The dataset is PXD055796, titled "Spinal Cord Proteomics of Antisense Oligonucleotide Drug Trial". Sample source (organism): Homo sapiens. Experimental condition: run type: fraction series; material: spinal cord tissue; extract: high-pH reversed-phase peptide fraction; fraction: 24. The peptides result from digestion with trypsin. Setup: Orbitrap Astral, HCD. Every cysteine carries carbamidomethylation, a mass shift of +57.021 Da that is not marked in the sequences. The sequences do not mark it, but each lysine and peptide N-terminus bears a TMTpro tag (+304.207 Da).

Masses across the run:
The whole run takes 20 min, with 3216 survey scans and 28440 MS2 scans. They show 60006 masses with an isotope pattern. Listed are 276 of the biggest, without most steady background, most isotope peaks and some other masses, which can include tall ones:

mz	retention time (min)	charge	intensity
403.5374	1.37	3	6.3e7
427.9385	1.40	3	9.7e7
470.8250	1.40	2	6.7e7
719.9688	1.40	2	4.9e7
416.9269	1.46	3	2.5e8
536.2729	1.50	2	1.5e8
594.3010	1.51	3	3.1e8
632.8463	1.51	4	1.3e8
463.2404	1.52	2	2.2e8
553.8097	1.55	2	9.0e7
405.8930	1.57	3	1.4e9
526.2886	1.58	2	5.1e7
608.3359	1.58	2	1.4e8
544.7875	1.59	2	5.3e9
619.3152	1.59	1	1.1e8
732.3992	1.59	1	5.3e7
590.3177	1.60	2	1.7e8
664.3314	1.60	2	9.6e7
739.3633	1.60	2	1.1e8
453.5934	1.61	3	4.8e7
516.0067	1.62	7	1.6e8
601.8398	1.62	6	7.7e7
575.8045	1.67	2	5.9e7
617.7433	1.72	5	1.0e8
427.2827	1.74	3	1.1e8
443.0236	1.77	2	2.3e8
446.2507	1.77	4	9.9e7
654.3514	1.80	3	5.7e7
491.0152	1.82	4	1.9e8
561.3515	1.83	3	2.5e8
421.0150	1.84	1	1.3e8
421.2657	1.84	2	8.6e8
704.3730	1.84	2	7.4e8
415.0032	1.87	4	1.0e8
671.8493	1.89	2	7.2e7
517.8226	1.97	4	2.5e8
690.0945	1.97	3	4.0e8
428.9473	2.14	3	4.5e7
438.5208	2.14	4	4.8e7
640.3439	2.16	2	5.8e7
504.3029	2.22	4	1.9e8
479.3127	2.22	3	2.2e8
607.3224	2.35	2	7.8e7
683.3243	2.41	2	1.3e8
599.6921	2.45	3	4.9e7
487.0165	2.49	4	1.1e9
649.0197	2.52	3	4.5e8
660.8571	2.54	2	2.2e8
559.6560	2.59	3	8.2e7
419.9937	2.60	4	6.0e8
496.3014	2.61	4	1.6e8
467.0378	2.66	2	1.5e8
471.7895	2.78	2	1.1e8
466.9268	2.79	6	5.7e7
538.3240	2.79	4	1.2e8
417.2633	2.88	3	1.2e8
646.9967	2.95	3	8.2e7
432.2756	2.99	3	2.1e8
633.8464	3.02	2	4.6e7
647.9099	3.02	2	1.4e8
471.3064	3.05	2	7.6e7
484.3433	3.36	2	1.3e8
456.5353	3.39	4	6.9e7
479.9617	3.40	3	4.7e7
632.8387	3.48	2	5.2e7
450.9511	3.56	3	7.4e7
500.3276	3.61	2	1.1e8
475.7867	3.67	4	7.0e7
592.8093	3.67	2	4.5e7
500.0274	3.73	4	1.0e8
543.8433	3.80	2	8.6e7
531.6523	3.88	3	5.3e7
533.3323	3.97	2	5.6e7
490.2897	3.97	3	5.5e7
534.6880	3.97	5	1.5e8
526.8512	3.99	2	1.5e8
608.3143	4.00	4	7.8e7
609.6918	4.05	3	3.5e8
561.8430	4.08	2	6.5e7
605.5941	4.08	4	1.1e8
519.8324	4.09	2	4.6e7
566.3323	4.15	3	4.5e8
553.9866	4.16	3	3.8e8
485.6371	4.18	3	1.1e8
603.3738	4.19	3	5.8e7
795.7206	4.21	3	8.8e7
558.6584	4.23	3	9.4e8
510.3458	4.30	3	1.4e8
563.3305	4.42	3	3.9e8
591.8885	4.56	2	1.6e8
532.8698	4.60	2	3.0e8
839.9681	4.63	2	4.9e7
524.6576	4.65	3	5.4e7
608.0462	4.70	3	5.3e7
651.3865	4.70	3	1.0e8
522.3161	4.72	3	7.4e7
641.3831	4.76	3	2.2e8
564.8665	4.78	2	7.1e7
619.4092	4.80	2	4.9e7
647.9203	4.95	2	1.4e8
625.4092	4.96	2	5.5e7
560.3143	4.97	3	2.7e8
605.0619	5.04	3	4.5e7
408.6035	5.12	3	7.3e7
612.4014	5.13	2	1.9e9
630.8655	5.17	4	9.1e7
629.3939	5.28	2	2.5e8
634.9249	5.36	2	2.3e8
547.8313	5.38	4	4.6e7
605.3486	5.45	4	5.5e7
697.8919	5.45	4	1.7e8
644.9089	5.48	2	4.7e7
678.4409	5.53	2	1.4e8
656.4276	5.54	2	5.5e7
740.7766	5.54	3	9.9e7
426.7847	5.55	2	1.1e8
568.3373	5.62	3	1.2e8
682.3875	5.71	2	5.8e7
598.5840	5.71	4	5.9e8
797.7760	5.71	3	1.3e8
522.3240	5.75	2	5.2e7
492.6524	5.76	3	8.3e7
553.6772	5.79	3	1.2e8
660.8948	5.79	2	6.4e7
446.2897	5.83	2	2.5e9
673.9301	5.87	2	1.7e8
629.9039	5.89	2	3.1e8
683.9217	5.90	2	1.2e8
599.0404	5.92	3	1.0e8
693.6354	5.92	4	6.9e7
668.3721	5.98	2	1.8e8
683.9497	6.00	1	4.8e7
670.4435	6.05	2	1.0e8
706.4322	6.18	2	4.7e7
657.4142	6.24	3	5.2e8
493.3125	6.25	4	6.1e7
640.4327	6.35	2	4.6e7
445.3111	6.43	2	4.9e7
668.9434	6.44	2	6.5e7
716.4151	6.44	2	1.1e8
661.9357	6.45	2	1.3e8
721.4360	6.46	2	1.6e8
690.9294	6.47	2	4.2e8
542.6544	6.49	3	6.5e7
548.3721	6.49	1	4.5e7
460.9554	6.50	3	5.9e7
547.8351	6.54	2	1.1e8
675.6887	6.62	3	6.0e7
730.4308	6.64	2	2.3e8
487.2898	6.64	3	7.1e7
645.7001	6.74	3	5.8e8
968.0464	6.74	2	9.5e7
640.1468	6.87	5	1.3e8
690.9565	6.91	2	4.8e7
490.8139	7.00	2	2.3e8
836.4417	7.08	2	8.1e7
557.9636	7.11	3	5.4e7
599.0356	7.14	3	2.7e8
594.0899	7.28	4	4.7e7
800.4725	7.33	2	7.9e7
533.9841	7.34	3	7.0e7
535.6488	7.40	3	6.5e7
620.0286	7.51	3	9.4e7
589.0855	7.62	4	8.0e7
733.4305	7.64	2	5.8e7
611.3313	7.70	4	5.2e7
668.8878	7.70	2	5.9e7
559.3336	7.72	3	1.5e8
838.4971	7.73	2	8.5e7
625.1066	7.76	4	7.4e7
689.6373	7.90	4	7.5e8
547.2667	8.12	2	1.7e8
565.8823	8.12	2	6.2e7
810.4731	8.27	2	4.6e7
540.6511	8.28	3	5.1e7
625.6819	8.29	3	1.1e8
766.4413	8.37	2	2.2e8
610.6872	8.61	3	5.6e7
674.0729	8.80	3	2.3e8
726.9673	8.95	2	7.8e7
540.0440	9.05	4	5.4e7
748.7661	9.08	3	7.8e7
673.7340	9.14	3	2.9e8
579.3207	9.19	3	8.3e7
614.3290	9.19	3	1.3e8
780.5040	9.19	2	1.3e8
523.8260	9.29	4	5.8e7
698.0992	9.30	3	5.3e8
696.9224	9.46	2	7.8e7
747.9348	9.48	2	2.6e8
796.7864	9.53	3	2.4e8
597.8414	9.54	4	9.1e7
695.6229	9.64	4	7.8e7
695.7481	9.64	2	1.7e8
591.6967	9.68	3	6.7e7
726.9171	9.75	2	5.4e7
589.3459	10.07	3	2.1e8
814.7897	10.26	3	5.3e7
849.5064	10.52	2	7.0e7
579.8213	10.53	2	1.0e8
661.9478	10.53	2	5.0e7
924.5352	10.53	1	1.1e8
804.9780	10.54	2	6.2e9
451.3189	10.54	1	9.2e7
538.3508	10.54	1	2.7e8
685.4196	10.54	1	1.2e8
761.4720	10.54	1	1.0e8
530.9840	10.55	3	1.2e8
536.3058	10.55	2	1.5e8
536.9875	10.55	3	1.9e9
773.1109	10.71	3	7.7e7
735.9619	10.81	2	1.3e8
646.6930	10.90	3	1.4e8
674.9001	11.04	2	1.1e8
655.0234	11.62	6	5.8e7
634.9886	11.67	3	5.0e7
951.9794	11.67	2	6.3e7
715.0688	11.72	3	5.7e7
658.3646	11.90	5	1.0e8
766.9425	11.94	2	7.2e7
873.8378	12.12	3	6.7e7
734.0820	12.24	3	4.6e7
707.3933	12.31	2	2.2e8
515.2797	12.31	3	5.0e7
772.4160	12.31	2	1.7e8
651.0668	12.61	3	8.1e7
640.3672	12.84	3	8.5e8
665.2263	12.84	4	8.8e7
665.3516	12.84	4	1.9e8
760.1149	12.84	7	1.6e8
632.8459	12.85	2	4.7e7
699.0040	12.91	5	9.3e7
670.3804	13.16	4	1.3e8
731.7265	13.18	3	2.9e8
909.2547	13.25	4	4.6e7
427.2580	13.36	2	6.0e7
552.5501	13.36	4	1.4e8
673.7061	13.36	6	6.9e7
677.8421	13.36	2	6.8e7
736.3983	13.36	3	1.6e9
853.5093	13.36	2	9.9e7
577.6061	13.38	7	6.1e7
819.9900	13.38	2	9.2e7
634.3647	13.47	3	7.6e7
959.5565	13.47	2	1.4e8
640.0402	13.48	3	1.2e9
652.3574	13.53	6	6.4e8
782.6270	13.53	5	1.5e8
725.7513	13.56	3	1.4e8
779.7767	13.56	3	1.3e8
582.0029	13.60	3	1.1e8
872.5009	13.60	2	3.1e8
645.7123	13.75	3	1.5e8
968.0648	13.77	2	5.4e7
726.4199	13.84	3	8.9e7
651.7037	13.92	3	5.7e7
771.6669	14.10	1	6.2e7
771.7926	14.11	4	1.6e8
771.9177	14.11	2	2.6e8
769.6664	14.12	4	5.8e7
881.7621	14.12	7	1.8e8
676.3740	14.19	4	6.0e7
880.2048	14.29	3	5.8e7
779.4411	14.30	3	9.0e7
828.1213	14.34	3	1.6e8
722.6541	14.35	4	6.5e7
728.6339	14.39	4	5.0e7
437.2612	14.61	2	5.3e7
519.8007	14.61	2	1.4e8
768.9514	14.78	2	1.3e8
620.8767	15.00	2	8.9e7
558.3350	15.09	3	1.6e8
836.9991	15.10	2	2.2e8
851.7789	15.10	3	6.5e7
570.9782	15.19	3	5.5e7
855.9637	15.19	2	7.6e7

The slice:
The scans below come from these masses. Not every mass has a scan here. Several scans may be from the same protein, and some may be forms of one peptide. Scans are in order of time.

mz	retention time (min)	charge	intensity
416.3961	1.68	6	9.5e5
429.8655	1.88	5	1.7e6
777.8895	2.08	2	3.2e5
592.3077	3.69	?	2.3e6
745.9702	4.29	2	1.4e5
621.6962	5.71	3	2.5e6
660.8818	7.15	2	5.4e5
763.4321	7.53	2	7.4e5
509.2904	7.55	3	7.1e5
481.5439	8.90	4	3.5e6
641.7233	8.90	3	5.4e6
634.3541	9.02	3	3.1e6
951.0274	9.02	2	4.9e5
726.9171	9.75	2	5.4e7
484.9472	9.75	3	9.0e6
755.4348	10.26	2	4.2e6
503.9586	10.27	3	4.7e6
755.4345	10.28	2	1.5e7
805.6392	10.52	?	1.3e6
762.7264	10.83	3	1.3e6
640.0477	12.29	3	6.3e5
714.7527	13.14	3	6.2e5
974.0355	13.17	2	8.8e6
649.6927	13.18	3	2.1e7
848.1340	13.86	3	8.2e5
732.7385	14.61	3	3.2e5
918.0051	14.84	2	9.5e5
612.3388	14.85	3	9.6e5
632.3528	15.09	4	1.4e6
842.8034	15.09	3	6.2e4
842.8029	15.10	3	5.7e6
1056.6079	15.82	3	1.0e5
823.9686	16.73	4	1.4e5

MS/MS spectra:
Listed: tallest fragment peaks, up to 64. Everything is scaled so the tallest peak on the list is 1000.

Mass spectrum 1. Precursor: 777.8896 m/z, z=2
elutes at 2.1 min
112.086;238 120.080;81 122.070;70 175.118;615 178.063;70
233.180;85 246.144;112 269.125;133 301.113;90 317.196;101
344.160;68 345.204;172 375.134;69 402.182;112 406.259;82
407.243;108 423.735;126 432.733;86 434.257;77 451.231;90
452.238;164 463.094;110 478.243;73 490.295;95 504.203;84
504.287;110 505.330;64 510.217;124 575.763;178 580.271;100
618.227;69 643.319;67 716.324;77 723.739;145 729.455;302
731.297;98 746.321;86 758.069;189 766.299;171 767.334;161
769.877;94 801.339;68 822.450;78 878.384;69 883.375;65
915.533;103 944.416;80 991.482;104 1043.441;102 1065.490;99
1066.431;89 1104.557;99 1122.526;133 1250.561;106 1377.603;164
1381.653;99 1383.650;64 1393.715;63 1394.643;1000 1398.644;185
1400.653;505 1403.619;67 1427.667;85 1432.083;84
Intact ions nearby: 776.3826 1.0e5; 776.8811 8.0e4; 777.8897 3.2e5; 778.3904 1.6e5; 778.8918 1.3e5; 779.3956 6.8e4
Match: EVQQGEEFER, 90%
From: Adenylate kinase isoenzyme 1 (AK1, P00568)
Fragment matches: Imm-R-17 (112.086); Imm-F (120.080); y1 (175.118); a1 (406.259); b1 (434.257); y3 (451.231); a2 (505.330); y4 (580.271); b7 (1104.557)

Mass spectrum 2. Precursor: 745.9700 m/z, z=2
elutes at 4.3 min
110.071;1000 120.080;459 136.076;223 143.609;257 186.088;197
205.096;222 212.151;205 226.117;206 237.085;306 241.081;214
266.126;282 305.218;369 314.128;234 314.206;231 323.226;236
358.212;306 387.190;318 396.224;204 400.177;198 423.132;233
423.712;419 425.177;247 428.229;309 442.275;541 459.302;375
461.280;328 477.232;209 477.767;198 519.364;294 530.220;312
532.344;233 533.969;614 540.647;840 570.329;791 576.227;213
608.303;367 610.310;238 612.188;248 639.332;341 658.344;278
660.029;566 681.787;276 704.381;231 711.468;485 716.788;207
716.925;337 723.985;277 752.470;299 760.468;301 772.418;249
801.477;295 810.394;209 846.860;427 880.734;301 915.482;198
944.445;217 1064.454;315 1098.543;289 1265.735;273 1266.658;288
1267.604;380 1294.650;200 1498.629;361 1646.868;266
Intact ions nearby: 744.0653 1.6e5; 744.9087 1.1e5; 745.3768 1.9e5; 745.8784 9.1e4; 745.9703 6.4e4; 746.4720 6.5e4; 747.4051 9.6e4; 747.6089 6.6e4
Match: HQPIFIK, 65%; else another sequence or form, 35%
From: Threonine--tRNA ligase 2, cytoplasmic (TARS3, A2RTX5), if the peptide is right
Fragment matches: Imm-H (110.071); Imm-F (120.080); b1 (442.275); b2 (570.329); y3 (711.468)

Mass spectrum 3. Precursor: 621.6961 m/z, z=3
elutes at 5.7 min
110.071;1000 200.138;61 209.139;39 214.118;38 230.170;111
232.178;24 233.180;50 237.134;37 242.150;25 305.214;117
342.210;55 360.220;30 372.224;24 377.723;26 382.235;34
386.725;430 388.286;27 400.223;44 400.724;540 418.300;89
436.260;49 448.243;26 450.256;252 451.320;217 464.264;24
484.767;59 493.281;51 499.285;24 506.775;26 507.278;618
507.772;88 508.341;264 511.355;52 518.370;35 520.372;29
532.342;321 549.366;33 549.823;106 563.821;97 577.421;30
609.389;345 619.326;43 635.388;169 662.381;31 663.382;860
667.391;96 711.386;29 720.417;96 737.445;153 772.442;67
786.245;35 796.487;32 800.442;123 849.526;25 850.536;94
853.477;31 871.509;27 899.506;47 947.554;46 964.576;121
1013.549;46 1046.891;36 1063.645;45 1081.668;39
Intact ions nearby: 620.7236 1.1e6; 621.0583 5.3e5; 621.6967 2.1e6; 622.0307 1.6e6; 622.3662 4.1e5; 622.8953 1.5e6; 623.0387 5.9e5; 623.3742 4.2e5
Match: LNMHVNIQTGK, 99%
From: Amyloid beta precursor like protein 2 (APLP2, Q06481)
Fragment matches: Imm-H (110.071); HV-28 internal (209.139); VN internal (214.118); HV internal (237.134); IQ internal (242.150); cleaved tag (305.214); y4-18^2 (360.220); b4^2 (400.724); b1 (418.300); b5^2 (450.256); y1 (451.320); HVNI internal (464.264); b6^2 (507.278); y2 (508.341); b2 (532.342); b7^2 (563.821); y3 (609.389); a3 (635.388); b3 (663.382); y4-17 (720.417); y4 (737.445); a4 (772.442); b4 (800.442); y5 (850.536); a5 (871.509); b5 (899.506); y6-17 (947.554); y6 (964.576); b6 (1013.549); y7 (1063.645)

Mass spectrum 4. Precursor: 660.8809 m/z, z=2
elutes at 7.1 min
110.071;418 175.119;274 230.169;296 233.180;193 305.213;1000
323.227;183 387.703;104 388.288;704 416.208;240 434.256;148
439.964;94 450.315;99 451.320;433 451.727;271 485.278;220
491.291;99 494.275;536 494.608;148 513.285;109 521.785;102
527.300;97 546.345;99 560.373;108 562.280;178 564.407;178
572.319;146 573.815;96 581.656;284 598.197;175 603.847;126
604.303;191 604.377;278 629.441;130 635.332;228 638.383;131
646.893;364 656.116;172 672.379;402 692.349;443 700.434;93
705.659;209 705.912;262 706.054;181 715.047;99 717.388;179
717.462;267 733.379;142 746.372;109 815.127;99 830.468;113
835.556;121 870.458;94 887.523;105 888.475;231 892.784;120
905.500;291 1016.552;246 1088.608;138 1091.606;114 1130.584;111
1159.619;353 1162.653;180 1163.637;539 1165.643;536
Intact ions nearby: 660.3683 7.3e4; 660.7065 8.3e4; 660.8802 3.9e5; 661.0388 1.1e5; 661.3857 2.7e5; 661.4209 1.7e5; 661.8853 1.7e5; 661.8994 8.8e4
Match: WILPSSSAR, 45%; else another sequence or form, 55%
From: Huntingtin (HTT, P42858), if the peptide is right
Fragment matches: y1 (175.119); cleaved tag (305.213); b1 (491.291); y6 (604.303); b2 (604.377); y7 (717.388); b3 (717.462); y8 (830.468)

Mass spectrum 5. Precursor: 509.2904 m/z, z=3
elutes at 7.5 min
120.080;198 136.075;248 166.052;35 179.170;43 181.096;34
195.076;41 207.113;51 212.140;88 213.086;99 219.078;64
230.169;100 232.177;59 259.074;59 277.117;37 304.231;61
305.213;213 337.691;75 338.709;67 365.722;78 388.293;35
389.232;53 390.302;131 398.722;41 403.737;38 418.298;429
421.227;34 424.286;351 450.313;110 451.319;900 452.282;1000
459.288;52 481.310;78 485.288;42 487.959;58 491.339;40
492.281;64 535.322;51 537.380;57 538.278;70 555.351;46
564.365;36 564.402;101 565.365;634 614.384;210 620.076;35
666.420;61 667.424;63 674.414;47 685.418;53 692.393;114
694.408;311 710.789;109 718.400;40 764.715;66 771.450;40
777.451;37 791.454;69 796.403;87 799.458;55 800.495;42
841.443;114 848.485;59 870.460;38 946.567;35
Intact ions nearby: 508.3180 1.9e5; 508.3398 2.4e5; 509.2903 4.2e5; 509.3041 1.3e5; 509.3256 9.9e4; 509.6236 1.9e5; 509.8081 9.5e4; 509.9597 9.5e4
Match: LFEM(ox)AYK, 99%
From: Stress-70 protein, mitochondrial (HSPA9, P38646)
Fragment matches: Imm-F (120.080); Imm-Y (136.075); M(ox)A internal (219.078); FE internal (277.117); cleaved tag (305.213); a1 (390.302); b1 (418.298); y1 (451.319); precursor-64^3 (487.959); b2 (565.365); y2 (614.384); y3 (685.418); b3 (694.408); b4-64 (777.451); b4 (841.443); b5-64 (848.485)

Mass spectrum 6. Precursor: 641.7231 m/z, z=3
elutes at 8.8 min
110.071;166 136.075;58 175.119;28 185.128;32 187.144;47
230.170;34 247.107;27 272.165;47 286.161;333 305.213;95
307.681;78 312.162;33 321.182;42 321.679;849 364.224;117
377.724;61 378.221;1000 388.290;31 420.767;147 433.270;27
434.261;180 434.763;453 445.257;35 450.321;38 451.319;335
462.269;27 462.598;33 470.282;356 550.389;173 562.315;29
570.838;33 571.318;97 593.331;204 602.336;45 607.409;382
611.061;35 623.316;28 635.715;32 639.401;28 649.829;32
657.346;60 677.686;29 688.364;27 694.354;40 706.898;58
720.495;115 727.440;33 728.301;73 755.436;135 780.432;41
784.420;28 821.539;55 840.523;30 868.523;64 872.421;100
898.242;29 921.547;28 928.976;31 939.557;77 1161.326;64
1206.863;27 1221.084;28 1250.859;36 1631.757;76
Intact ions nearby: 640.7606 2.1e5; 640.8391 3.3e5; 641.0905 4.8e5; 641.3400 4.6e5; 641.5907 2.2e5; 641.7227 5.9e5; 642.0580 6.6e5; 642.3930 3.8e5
Match: EHALLAYTLGVK, 99%
From: Elongation factor 1-alpha 1 (EEF1A1, P68104) (or a close relative)
Fragment matches: Imm-H (110.071); Imm-Y (136.075); AL internal (185.128); b2^2 (286.161); cleaved tag (305.213); b3^2 (321.679); b4^2 (378.221); b1 (434.261); b5^2 (434.763); y1 (451.319); b6^2 (470.282); y2 (550.389); b2 (571.318); b8-18^2 (593.331); b8^2 (602.336); y3 (607.409); precursor-18^3 (635.715); y4 (720.495); a4 (727.440); b4 (755.436); y5 (821.539); a5 (840.523); b5 (868.523); b6-18 (921.547); b6 (939.557)

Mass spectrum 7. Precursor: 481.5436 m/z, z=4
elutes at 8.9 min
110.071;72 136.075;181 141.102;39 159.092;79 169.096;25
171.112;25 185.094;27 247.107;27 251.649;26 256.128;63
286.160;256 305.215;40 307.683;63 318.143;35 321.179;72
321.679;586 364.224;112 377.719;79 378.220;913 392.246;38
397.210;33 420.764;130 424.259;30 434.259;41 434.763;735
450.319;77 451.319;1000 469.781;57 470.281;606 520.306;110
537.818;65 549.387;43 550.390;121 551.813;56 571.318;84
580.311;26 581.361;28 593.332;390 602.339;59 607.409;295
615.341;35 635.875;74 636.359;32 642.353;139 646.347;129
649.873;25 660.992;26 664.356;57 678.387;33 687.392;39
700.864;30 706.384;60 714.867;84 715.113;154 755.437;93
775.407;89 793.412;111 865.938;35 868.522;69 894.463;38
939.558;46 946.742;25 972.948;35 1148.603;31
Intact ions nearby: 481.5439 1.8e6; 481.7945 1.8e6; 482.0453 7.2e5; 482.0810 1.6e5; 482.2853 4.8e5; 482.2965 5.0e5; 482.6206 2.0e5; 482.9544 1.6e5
The same neutral mass as scan 6, in a different charge state and at about the same time. Shared peaks include that scan's b5, b5^2, b6, b6^2, b8^2, y1, y2 and y3.
Match: EHALLAYTLGVK, 99%
From: Elongation factor 1-alpha 1 (EEF1A1, P68104) (or a close relative)
Fragment matches: Imm-H (110.071); Imm-Y (136.075); LG internal (171.112); b2^2 (286.160); cleaved tag (305.215); b3^2 (321.679); b4^2 (378.220); b1 (434.259); b5^2 (434.763); y1 (451.319); b6^2 (470.281); y2 (550.390); b7^2 (551.813); b2 (571.318); b8-18^2 (593.332); b8^2 (602.339); y3 (607.409); b3 (642.353); b9-18^2 (649.873); b10-18^2 (678.387); b10^2 (687.392); b4 (755.437); b5 (868.522); b6 (939.558)

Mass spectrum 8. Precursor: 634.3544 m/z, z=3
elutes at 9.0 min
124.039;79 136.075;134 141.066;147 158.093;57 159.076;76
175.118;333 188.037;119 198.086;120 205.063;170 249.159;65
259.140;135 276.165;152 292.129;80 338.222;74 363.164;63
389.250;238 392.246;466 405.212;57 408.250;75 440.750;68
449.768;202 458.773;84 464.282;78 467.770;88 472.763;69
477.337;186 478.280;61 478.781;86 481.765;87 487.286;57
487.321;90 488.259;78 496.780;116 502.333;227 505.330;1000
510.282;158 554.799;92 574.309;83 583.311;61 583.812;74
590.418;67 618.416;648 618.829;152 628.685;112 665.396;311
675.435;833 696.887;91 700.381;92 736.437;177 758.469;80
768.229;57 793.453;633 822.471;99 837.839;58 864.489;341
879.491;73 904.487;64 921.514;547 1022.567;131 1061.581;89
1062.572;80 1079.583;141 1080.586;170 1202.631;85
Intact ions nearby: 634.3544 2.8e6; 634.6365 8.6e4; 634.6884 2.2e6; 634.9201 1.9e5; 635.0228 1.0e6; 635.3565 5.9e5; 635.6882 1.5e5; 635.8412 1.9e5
Match: SIIGM(ox)GTGAGAYILTR, 99%
From: Protein NDRG1 (NDRG1, Q92597)
Fragment matches: Imm-Y (136.075); GT-18 internal (141.066); y1-17 (158.093); GT internal (159.076); y1 (175.118); GM(ox) internal (205.063); y2-17 (259.140); y2 (276.165); GAY internal (292.129); AGAY internal (363.164); y3 (389.250); b1 (392.246); GAYI internal (405.212); a2 (477.337); b2-18 (487.321); y4 (502.333); b2 (505.330); a3 (590.418); b3 (618.416); y5 (665.396); b4 (675.435); y6 (736.437); b5-64 (758.469); y7 (793.453); b5 (822.471); y8 (864.489); b6 (879.491); y9-17 (904.487); y9 (921.514); y10 (1022.567); y11-18 (1061.581); y11 (1079.583); y11+i (1080.586)

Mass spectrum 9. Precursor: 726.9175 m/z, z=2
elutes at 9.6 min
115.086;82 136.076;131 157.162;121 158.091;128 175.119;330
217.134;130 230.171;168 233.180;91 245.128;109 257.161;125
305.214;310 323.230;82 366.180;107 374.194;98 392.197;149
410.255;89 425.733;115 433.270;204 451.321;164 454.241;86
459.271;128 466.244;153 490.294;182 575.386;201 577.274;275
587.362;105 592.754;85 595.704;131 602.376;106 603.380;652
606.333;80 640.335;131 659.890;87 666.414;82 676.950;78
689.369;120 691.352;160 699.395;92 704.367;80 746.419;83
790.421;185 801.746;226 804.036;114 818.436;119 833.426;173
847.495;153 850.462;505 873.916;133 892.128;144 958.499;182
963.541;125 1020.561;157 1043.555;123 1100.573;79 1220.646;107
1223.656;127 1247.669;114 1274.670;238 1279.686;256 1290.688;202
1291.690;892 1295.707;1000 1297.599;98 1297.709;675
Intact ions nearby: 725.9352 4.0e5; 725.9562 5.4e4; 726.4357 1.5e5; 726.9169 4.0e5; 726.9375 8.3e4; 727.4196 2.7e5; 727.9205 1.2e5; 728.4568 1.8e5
Match: QGIPFFGQVR, 99%
From: Alpha-2-macroglobulin (A2M, P01023)
Fragment matches: y1-17 (158.091); y1 (175.119); y2-17 (257.161); cleaved tag (305.214); PFF internal (392.197); y7^2 (425.733); b1 (433.270); y4 (459.271); b2 (490.294); a3 (575.386); PFFGQ internal (577.274); b3 (603.380); y5 (606.333); y7-17 (833.426); b5 (847.495); y7 (850.462); y8 (963.541); y9 (1020.561)

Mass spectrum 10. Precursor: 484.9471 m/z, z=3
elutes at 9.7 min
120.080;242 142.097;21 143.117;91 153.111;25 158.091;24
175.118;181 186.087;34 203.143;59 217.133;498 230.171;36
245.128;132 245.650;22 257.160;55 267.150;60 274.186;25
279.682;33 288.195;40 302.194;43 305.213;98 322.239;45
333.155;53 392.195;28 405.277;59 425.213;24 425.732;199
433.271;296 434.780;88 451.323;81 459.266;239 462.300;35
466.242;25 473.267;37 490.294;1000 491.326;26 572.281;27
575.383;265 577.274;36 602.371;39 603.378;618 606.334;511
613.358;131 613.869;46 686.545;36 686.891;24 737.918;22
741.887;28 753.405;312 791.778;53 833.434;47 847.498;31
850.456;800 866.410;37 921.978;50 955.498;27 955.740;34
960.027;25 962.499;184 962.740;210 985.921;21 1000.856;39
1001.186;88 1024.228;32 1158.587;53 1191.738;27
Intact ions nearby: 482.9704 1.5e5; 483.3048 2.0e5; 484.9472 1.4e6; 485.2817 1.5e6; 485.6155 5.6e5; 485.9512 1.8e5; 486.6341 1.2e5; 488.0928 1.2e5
The same neutral mass as scan 9, in a different charge state and at about the same time. Recurring here: scan 9's b2, b3, b5, y1, y4, y5, y7 and y7^2.
Match: QGIPFFGQVR, 99%
From: Alpha-2-macroglobulin (A2M, P01023)
Fragment matches: Imm-F (120.080); y1-17 (158.091); y1 (175.118); GQ internal (186.087); PF-28 internal (217.133); PF internal (245.128); y2-17 (257.160); y2 (274.186); cleaved tag (305.213); FGQ internal (333.155); PFF internal (392.195); a1 (405.277); y7^2 (425.732); b1 (433.271); y4 (459.266); a2 (462.300); b2-17 (473.267); b2 (490.294); a3 (575.383); PFFGQ internal (577.274); b3 (603.378); y5 (606.334); y6 (753.405); y7-17 (833.434); b5 (847.498); y7 (850.456)

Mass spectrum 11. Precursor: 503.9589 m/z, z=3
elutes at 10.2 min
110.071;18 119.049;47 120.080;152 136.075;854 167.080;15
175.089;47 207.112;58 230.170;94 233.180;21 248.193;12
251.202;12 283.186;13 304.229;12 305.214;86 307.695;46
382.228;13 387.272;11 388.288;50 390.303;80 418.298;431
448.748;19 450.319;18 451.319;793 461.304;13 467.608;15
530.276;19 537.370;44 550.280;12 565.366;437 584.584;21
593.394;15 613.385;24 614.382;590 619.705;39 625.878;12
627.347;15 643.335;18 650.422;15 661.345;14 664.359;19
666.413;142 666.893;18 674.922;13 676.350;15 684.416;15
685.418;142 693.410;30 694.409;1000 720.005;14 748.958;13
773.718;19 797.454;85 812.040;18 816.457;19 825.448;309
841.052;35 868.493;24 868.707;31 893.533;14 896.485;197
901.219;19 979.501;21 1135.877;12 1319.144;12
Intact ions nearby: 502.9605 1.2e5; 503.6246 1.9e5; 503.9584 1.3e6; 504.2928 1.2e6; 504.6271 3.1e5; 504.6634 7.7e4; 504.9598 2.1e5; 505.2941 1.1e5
Compared with scan 5, this peptide measures about 15.99 Da lighter. Recurring here: scan 5's b1, b2, b3, y1, y2 and y3. Moved by the same mass: scan 5's b4 to 825.448.
Match: LFEMAYK, 99%
From: Stress-70 protein, mitochondrial (HSPA9, P38646)
Fragment matches: Imm-F (120.080); Imm-Y (136.075); cleaved tag (305.214); y2^2 (307.695); a1 (390.303); b1 (418.298); y1 (451.319); a2 (537.370); b2 (565.366); y2 (614.382); a3 (666.413); y3 (685.418); b3 (694.409); a4 (797.454); y4 (816.457); b4 (825.448); a5 (868.493); b5 (896.485)

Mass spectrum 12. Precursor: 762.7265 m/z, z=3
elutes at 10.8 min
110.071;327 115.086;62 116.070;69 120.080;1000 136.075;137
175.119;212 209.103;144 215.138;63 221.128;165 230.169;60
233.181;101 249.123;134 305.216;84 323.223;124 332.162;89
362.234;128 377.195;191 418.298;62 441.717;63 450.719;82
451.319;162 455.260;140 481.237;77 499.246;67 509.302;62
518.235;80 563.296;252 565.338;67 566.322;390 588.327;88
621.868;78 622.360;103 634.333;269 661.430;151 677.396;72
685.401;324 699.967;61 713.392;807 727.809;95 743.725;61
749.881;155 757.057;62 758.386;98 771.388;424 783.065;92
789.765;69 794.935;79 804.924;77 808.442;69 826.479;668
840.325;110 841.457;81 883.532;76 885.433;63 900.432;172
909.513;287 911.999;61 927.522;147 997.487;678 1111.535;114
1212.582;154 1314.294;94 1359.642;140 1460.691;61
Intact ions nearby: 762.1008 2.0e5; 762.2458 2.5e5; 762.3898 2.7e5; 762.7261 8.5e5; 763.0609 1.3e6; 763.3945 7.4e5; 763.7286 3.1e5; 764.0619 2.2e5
Match: GFGFITFTNPEHASVAMR, 99%
From: RNA-binding protein 3 (RBM3, P98179)
Fragment matches: Imm-H (110.071); Imm-F (120.080); y1 (175.119); HA internal (209.103); IT internal (215.138); TF-28 internal (221.128); TF internal (249.123); cleaved tag (305.216); b1 (362.234); y3 (377.195); y8-18^2 (441.717); y8^2 (450.719); y9^2 (499.246); b2 (509.302); y5 (563.296); b3 (566.322); y6 (634.333); a4 (685.401); b4 (713.392); precursor-17^3 (757.057); y7 (771.388); b5 (826.479); y8 (900.432); b6-18 (909.513); b6 (927.522); y9 (997.487); y10 (1111.535); y11 (1212.582); y12 (1359.642); y13 (1460.691)

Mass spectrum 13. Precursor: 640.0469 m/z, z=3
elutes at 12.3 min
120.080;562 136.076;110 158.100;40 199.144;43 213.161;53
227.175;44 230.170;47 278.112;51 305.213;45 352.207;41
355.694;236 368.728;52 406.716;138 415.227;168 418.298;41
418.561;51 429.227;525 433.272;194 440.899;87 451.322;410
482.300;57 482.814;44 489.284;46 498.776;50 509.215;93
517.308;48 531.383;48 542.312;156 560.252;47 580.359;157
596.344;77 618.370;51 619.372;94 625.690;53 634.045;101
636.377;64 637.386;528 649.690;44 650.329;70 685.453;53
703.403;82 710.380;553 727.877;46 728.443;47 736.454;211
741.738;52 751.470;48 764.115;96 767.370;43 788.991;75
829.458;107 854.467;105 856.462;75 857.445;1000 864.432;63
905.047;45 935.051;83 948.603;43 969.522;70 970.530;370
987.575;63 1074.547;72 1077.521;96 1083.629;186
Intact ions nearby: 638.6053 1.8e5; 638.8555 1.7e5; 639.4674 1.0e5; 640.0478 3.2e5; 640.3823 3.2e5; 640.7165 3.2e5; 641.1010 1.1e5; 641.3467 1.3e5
Match: QYNFILVVGEK, 99%
From: Threonine--tRNA ligase 2, cytoplasmic (TARS3, A2RTX5) (or a close relative)
Fragment matches: Imm-F (120.080); Imm-Y (136.076); VV internal (199.144); LV internal (213.161); IL internal (227.175); YN internal (278.112); cleaved tag (305.213); y4^2 (368.728); b1 (433.272); y1 (451.322); y2 (580.359); b2 (596.344); y3-18 (619.372); precursor-18^3 (634.045); y3 (637.386); b3 (710.380); y4 (736.454); a4 (829.458); b4 (857.445); y6 (948.603); b5 (970.530); b6 (1083.629)

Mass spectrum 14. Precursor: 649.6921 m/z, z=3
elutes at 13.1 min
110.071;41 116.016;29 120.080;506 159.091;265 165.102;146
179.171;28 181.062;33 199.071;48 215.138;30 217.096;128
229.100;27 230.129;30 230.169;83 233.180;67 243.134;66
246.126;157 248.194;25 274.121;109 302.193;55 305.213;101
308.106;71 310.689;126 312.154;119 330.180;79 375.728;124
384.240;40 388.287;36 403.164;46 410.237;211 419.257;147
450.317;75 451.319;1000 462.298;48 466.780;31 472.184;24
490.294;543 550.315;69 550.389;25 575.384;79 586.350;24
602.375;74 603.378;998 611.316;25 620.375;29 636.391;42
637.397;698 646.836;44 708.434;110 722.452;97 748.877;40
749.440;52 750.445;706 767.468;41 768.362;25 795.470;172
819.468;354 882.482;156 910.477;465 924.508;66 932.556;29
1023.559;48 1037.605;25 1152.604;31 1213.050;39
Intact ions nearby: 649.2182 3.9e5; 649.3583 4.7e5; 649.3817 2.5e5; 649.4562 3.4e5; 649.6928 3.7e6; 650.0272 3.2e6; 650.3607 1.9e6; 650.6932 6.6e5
Match: NALFCLESAWK, 99%
From: Alpha-2-macroglobulin (A2M, P01023)
Fragment matches: Imm-F (120.080); Imm-W (159.091); LE-28 internal (215.138); LE internal (243.134); CL-28 internal (246.126); CL internal (274.121); cleaved tag (305.213); FC internal (308.106); y2-17^2 (310.689); CLE internal (403.164); b1 (419.257); y1 (451.319); a2 (462.298); b2 (490.294); a3 (575.384); b3-17 (586.350); b3 (603.378); y2-17 (620.375); y2 (637.397); y3 (708.434); a4 (722.452); b4 (750.445); y4 (795.470); a5 (882.482); b5 (910.477); y5 (924.508); b6 (1023.559); b7 (1152.604)

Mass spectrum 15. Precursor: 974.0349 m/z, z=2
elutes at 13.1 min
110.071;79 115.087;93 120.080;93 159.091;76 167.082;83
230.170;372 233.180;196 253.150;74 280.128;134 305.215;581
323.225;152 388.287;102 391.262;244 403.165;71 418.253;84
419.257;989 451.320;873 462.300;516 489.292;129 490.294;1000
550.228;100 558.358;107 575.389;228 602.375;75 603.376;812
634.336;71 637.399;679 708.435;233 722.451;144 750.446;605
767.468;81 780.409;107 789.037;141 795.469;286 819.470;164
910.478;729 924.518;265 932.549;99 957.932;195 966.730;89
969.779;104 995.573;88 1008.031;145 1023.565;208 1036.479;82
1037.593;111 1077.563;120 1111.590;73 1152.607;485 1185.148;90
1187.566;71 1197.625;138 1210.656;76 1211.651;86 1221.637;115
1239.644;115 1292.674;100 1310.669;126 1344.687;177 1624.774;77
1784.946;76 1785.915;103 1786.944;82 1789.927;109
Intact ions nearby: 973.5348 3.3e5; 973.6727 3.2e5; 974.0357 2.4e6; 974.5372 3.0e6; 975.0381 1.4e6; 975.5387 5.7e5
The same neutral mass as scan 14, at another charge and at about the same time. The peaks in common include scan 14's b5, b6, b7, y1, y2, y3, y4 and y5.
Match: NALFCLESAWK, 99%
From: Alpha-2-macroglobulin (A2M, P01023)
Fragment matches: Imm-F (120.080); Imm-W (159.091); cleaved tag (305.215); a1 (391.262); CLE internal (403.165); b1 (419.257); y1 (451.320); a2 (462.300); b2 (490.294); a3 (575.389); b3 (603.376); y2 (637.399); y3 (708.435); a4 (722.451); b4 (750.446); y4 (795.469); b5 (910.478); y5 (924.518); a6 (995.573); b6 (1023.565); y6 (1037.593); b7 (1152.607); y7 (1197.625); b8-18 (1221.637); b8 (1239.644); b9-18 (1292.674); b9 (1310.669); y8 (1344.687)

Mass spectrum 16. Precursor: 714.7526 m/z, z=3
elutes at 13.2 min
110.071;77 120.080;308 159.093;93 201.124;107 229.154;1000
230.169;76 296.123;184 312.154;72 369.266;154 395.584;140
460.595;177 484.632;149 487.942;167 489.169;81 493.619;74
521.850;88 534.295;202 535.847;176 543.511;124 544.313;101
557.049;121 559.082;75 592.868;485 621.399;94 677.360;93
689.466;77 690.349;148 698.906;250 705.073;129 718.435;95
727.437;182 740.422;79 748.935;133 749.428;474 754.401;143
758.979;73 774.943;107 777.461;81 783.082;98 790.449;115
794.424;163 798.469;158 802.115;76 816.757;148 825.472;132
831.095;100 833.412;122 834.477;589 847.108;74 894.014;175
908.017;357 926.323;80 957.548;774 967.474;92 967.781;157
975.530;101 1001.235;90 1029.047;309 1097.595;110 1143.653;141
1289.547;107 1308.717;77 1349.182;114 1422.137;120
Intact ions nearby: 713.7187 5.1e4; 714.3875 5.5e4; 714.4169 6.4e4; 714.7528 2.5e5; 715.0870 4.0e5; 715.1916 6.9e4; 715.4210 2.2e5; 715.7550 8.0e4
Match: KIGYNPDTVAFVPI, 99%
From: Elongation factor 1-alpha 1 (EEF1A1, P68104) (or a close relative)
Fragment matches: Imm-F (120.080); TV internal (201.124); y2 (229.154); b1^2 (369.266); b4^2 (535.847); b5^2 (592.868); b7^2 (698.906); b8-18^2 (740.422); b8^2 (749.428); b9-17^2 (790.449); b10-18^2 (825.472); b10^2 (834.477); b11^2 (908.017); b12^2 (957.548)

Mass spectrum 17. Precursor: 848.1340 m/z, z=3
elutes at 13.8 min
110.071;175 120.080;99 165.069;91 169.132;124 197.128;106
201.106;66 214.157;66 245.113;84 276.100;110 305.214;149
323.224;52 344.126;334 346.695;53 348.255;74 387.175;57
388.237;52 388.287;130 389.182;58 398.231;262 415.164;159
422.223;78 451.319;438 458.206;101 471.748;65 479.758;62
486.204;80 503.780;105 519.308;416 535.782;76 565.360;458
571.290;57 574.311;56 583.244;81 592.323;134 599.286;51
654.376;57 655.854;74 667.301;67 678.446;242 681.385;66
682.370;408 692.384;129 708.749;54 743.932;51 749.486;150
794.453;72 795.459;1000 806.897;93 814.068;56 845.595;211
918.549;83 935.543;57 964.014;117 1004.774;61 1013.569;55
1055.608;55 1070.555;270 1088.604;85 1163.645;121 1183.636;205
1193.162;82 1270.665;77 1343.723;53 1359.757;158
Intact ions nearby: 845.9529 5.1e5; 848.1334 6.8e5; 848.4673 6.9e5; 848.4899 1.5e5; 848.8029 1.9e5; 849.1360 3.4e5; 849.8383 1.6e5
Match: VDYIM(ox)QLPVPMDAALNK, 99%
From: Ubiquitin carboxyl-terminal hydrolase 5 (USP5, P45974)
Fragment matches: PV-28 internal (169.132); PV internal (197.128); M(ox)Q internal (276.100); cleaved tag (305.214); PMD internal (344.126); IM(ox)Q internal (389.182); PMDA internal (415.164); y1 (451.319); PMDAA internal (486.204); b2 (519.308); y2 (565.360); PMDAAL internal (599.286); a3 (654.376); y3 (678.446); b3 (682.370); y4 (749.486); b4 (795.459); y6 (935.543); b6 (1070.555); y8 (1163.645); b7 (1183.636); y10 (1359.757)

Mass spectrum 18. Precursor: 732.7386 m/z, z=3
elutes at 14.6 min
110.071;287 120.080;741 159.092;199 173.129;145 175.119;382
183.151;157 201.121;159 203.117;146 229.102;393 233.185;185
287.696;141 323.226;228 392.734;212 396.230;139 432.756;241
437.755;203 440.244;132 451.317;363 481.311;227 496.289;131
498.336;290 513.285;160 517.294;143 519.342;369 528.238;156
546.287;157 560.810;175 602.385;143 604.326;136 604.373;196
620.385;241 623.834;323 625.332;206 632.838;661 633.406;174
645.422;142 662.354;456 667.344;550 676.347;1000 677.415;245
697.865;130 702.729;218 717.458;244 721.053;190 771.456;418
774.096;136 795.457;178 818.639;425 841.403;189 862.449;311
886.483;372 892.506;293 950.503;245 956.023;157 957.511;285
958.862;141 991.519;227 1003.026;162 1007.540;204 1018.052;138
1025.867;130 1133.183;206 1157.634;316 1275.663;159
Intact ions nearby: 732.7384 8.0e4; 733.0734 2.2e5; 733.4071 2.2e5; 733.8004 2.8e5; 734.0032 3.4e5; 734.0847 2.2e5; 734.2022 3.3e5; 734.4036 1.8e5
Match: TLTGNTFSLADCIPLLR, 99%
From: Huntingtin (HTT, P42858)
Fragment matches: Imm-F (120.080); y1 (175.119); y4-17 (481.311); y4 (498.336); b2 (519.342); b3-18 (602.385); b3 (620.385); b4 (677.415); y6 (771.456); y7 (886.483); b6 (892.506); y8 (957.511); y10 (1157.634)

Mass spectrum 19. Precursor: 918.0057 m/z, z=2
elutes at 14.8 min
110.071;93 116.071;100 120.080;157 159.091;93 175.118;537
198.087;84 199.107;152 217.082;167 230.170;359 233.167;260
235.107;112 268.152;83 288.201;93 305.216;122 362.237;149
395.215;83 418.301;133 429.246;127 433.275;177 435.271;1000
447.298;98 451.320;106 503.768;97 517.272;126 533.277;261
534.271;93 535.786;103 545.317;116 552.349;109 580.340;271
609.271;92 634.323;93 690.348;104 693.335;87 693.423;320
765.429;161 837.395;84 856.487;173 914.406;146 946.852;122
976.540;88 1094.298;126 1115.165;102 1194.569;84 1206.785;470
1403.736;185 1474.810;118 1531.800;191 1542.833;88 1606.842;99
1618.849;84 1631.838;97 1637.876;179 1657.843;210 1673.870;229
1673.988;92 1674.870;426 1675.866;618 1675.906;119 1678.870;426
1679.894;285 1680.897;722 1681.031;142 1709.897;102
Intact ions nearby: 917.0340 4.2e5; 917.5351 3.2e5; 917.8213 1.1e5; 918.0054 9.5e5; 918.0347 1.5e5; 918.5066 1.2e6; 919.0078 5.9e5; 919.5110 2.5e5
Match: GAFIYNTLTDFIR, 99%
From: Threonine--tRNA ligase 2, cytoplasmic (TARS3, A2RTX5)
Fragment matches: Imm-F (120.080); y1 (175.118); y2 (288.201); cleaved tag (305.216); b1 (362.237); b2 (433.275); y3 (435.271); y4-17 (533.277); a3 (552.349); b3 (580.340); y5-17 (634.323); b4 (693.423); b5 (856.487)

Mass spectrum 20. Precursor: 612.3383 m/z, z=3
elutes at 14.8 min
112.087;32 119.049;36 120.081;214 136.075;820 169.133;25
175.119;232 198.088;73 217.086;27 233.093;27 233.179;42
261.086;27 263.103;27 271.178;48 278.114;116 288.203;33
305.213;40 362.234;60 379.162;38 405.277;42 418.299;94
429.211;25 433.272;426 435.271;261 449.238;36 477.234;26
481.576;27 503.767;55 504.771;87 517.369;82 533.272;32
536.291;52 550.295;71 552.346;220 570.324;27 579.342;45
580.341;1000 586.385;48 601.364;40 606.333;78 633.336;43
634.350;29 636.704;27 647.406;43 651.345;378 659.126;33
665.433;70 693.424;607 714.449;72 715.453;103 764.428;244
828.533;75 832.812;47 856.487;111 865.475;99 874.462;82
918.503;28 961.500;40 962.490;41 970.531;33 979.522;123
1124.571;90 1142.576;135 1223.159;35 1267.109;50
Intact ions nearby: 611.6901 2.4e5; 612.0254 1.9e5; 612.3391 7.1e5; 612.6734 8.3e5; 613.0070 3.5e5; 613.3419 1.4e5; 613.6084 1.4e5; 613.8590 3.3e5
The same neutral mass as scan 19, at another charge and at about the same time. Recurring here: that scan's b1, b2, b3, b4, b5, y1, y2 and y3.
Match: GAFIYNTLTDFIR, 99%
From: Threonine--tRNA ligase 2, cytoplasmic (TARS3, A2RTX5)
Fragment matches: Imm-R-17 (112.087); Imm-F (120.081); Imm-Y (136.075); y1 (175.119); DF internal (263.103); y2-17 (271.178); YN internal (278.114); y2 (288.203); cleaved tag (305.213); b1 (362.234); YNT internal (379.162); a2 (405.277); b2 (433.272); y3 (435.271); LTDF internal (477.234); y4-17 (533.272); y4 (550.295); a3 (552.346); b3 (580.341); precursor-18^3 (606.333); y5-18 (633.336); y5 (651.345); a4 (665.433); b4 (693.424); y6 (764.428); b5 (856.487); y7 (865.475); y8-18 (961.500); y8-17 (962.490); b6 (970.531); y8 (979.522); y9-18 (1124.571); y9 (1142.576)

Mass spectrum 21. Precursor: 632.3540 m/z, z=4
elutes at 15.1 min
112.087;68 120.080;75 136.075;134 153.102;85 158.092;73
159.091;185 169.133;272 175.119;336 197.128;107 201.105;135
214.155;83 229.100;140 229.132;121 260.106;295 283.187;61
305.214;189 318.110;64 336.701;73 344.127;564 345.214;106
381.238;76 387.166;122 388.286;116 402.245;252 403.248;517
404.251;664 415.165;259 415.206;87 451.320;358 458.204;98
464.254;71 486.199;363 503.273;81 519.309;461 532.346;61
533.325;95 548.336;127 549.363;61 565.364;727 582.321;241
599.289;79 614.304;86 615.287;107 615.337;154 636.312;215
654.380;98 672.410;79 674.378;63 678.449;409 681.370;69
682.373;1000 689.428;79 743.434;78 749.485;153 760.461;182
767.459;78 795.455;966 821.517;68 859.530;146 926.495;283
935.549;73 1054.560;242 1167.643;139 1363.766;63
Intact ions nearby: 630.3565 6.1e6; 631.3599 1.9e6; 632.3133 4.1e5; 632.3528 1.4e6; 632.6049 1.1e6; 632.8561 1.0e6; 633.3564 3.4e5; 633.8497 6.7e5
Relative to scan 17, this peptide measures about 15.99 Da lighter. Shared peaks include scan 17's b2, b3, b4, y1, y2, y3, y4 and y6. Moved by the same mass: scan 17's b6 to 1054.560, b7 to 1167.643.
Match: VDYIMQLPVPMDAALNK, 99%
From: Ubiquitin carboxyl-terminal hydrolase 5 (USP5, P45974)
Fragment matches: Imm-Y (136.075); PV-28 internal (169.133); PV internal (197.128); PM-28 internal (201.105); PM internal (229.100); MQ internal (260.106); y2^2 (283.187); cleaved tag (305.214); MDA internal (318.110); PMD internal (344.127); y5-17^2 (402.245); PMDA internal (415.165); y1 (451.320); PMDAA internal (486.199); b2 (519.309); y2-17 (548.336); y2 (565.364); y8^2 (582.321); PMDAAL internal (599.289); a3 (654.380); y3 (678.449); b3 (682.373); y4 (749.485); a4 (767.459); b4 (795.455); b5 (926.495); y6 (935.549); b6 (1054.560); b7 (1167.643); b9 (1363.766)

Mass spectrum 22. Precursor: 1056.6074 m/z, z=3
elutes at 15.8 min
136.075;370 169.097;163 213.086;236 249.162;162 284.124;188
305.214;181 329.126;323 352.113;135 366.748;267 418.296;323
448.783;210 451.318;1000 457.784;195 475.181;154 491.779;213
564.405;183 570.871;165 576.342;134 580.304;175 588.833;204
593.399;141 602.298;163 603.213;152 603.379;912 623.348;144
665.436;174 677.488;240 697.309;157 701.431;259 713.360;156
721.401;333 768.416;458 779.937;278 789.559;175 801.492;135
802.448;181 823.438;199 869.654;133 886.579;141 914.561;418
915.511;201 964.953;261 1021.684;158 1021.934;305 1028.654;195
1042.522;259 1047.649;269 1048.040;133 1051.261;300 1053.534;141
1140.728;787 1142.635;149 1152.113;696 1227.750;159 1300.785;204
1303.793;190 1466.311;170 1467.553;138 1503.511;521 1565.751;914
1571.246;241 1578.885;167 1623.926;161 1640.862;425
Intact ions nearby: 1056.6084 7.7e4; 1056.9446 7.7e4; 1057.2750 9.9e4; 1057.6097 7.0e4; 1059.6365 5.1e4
Match: IGQPTLLLYVDAGPETMTQ(deam)RLLK via the M+1 peak, 85%; else another sequence or form, 15%
From: Adenylate kinase isoenzyme 1 (AK1, P00568)
Fragment matches: Imm-Y (136.075); GPE internal (284.124); cleaved tag (305.214); b1 (418.296); y1 (451.318); y2 (564.405); b3 (603.379); y3 (677.488); b6 (914.561); b8 (1140.728); b9 (1303.793); y11 (1578.885)

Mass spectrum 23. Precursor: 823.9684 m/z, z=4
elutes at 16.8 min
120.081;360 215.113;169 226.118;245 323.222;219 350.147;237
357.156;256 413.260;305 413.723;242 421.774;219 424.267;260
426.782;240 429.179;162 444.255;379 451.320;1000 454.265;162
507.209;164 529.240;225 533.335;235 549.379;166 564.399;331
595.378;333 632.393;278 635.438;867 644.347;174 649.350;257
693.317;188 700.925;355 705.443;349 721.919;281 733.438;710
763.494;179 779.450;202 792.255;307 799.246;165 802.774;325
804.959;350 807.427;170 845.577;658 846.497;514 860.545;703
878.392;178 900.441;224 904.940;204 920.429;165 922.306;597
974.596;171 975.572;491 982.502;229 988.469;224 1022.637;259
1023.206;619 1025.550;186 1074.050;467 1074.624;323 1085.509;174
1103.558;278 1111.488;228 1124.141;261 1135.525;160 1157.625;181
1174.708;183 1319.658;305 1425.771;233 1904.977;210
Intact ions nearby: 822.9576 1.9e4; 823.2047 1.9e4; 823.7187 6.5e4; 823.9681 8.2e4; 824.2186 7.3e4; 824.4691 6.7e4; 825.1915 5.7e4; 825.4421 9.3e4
Match: IDSILEVVQ(deam)TGRTCILDVNPQALK via the M+1 peak, 65%; else IDSILEVVQTGRTCILDVNPQALK via the M+2 peak, 15%; else IDSILEVVQTGRTCILDVN(deam)PQALK via the M+1 peak, 5%
A deamidated peptide is hard to tell from a heavier isotope of the unmodified one.
From: Protein PALS2 (PALS2, Q9NZW5)
Fragment matches for the leading candidate: y1 (451.320); b2 (533.335); y2 (564.399); y3 (635.438); a4 (705.443); b4 (733.438); y4 (763.494); y11-17^2 (779.450); y5 (860.545); y6 (974.596); b6 (975.572); b7 (1074.624)

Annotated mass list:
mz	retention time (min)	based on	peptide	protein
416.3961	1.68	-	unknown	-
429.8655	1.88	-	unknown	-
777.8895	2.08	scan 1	EVQQGEEFER	AK1
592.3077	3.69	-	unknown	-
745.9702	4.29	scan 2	HQPIFIK (uncertain)	TARS3, if the peptide is right
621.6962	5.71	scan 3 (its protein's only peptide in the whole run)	LNMHVNIQTGK	APLP2 (rests on one peptide)
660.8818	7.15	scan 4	WILPSSSAR (only a guess)	HTT, if the peptide is right
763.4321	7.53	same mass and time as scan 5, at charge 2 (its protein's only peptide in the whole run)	LFEM(ox)AYK	HSPA9 (rests on one peptide)
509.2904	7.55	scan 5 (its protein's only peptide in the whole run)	LFEM(ox)AYK	HSPA9 (rests on one peptide)
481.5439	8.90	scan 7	EHALLAYTLGVK	EEF1A1 (or a close relative)
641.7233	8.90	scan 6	EHALLAYTLGVK	EEF1A1 (or a close relative)
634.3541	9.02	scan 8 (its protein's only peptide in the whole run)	SIIGM(ox)GTGAGAYILTR	NDRG1 (rests on one peptide)
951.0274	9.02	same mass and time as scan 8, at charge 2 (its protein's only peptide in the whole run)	SIIGM(ox)GTGAGAYILTR	NDRG1 (rests on one peptide)
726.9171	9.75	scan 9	QGIPFFGQVR	A2M
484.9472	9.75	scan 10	QGIPFFGQVR	A2M
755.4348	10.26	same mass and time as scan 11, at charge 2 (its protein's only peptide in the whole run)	LFEMAYK	HSPA9 (rests on one peptide)
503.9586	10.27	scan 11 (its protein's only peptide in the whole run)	LFEMAYK	HSPA9 (rests on one peptide)
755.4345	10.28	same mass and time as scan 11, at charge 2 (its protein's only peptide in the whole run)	LFEMAYK	HSPA9 (rests on one peptide)
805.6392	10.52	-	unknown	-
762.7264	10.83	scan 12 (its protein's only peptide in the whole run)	GFGFITFTNPEHASVAMR	RBM3 (rests on one peptide)
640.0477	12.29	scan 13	QYNFILVVGEK	TARS3 (or a close relative)
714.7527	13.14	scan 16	KIGYNPDTVAFVPI	EEF1A1 (or a close relative)
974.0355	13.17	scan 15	NALFCLESAWK	A2M
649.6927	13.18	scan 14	NALFCLESAWK	A2M
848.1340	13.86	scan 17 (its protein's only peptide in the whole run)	VDYIM(ox)QLPVPMDAALNK	USP5 (rests on one peptide)
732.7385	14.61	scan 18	TLTGNTFSLADCIPLLR	HTT
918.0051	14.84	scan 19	GAFIYNTLTDFIR	TARS3
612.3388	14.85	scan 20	GAFIYNTLTDFIR	TARS3
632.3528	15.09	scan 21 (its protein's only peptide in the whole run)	VDYIMQLPVPMDAALNK	USP5 (rests on one peptide)
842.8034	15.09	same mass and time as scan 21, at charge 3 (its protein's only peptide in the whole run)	VDYIMQLPVPMDAALNK	USP5 (rests on one peptide)
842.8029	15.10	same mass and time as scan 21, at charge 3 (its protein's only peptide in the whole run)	VDYIMQLPVPMDAALNK	USP5 (rests on one peptide)
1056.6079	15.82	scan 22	IGQPTLLLYVDAGPETMTQ(deam)RLLK via the M+1 peak	AK1
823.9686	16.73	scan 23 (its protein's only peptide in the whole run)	IDSILEVVQ(deam)TGRTCILDVNPQALK via the M+1 peak (uncertain)	PALS2 (rests on one peptide)

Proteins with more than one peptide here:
- Scans 1 and 22: 2 peptides of Adenylate kinase isoenzyme 1 (AK1, P00568). These scans cover residues 98-107 and 109-131 of its 194 residues.
- Scans 6, 7 and 16: 2 peptides of Elongation factor 1-alpha 1 (EEF1A1, P68104). These scans cover residues 135-146 and 180-193 of its 462 residues. Each could also come from a close relative.
- Scans 9, 10, 14 and 15: 2 peptides of Alpha-2-macroglobulin (A2M, P01023). These scans cover residues 361-370 and 1123-1133 of its 1474 residues.
- Scans 13, 19 and 20: 2 peptides of Threonine--tRNA ligase 2, cytoplasmic (TARS3, A2RTX5). These scans cover residues 428-440 and 748-758 of its 802 residues. 1 of the peptides could also come from a close relative. Scan 2 may belong here too.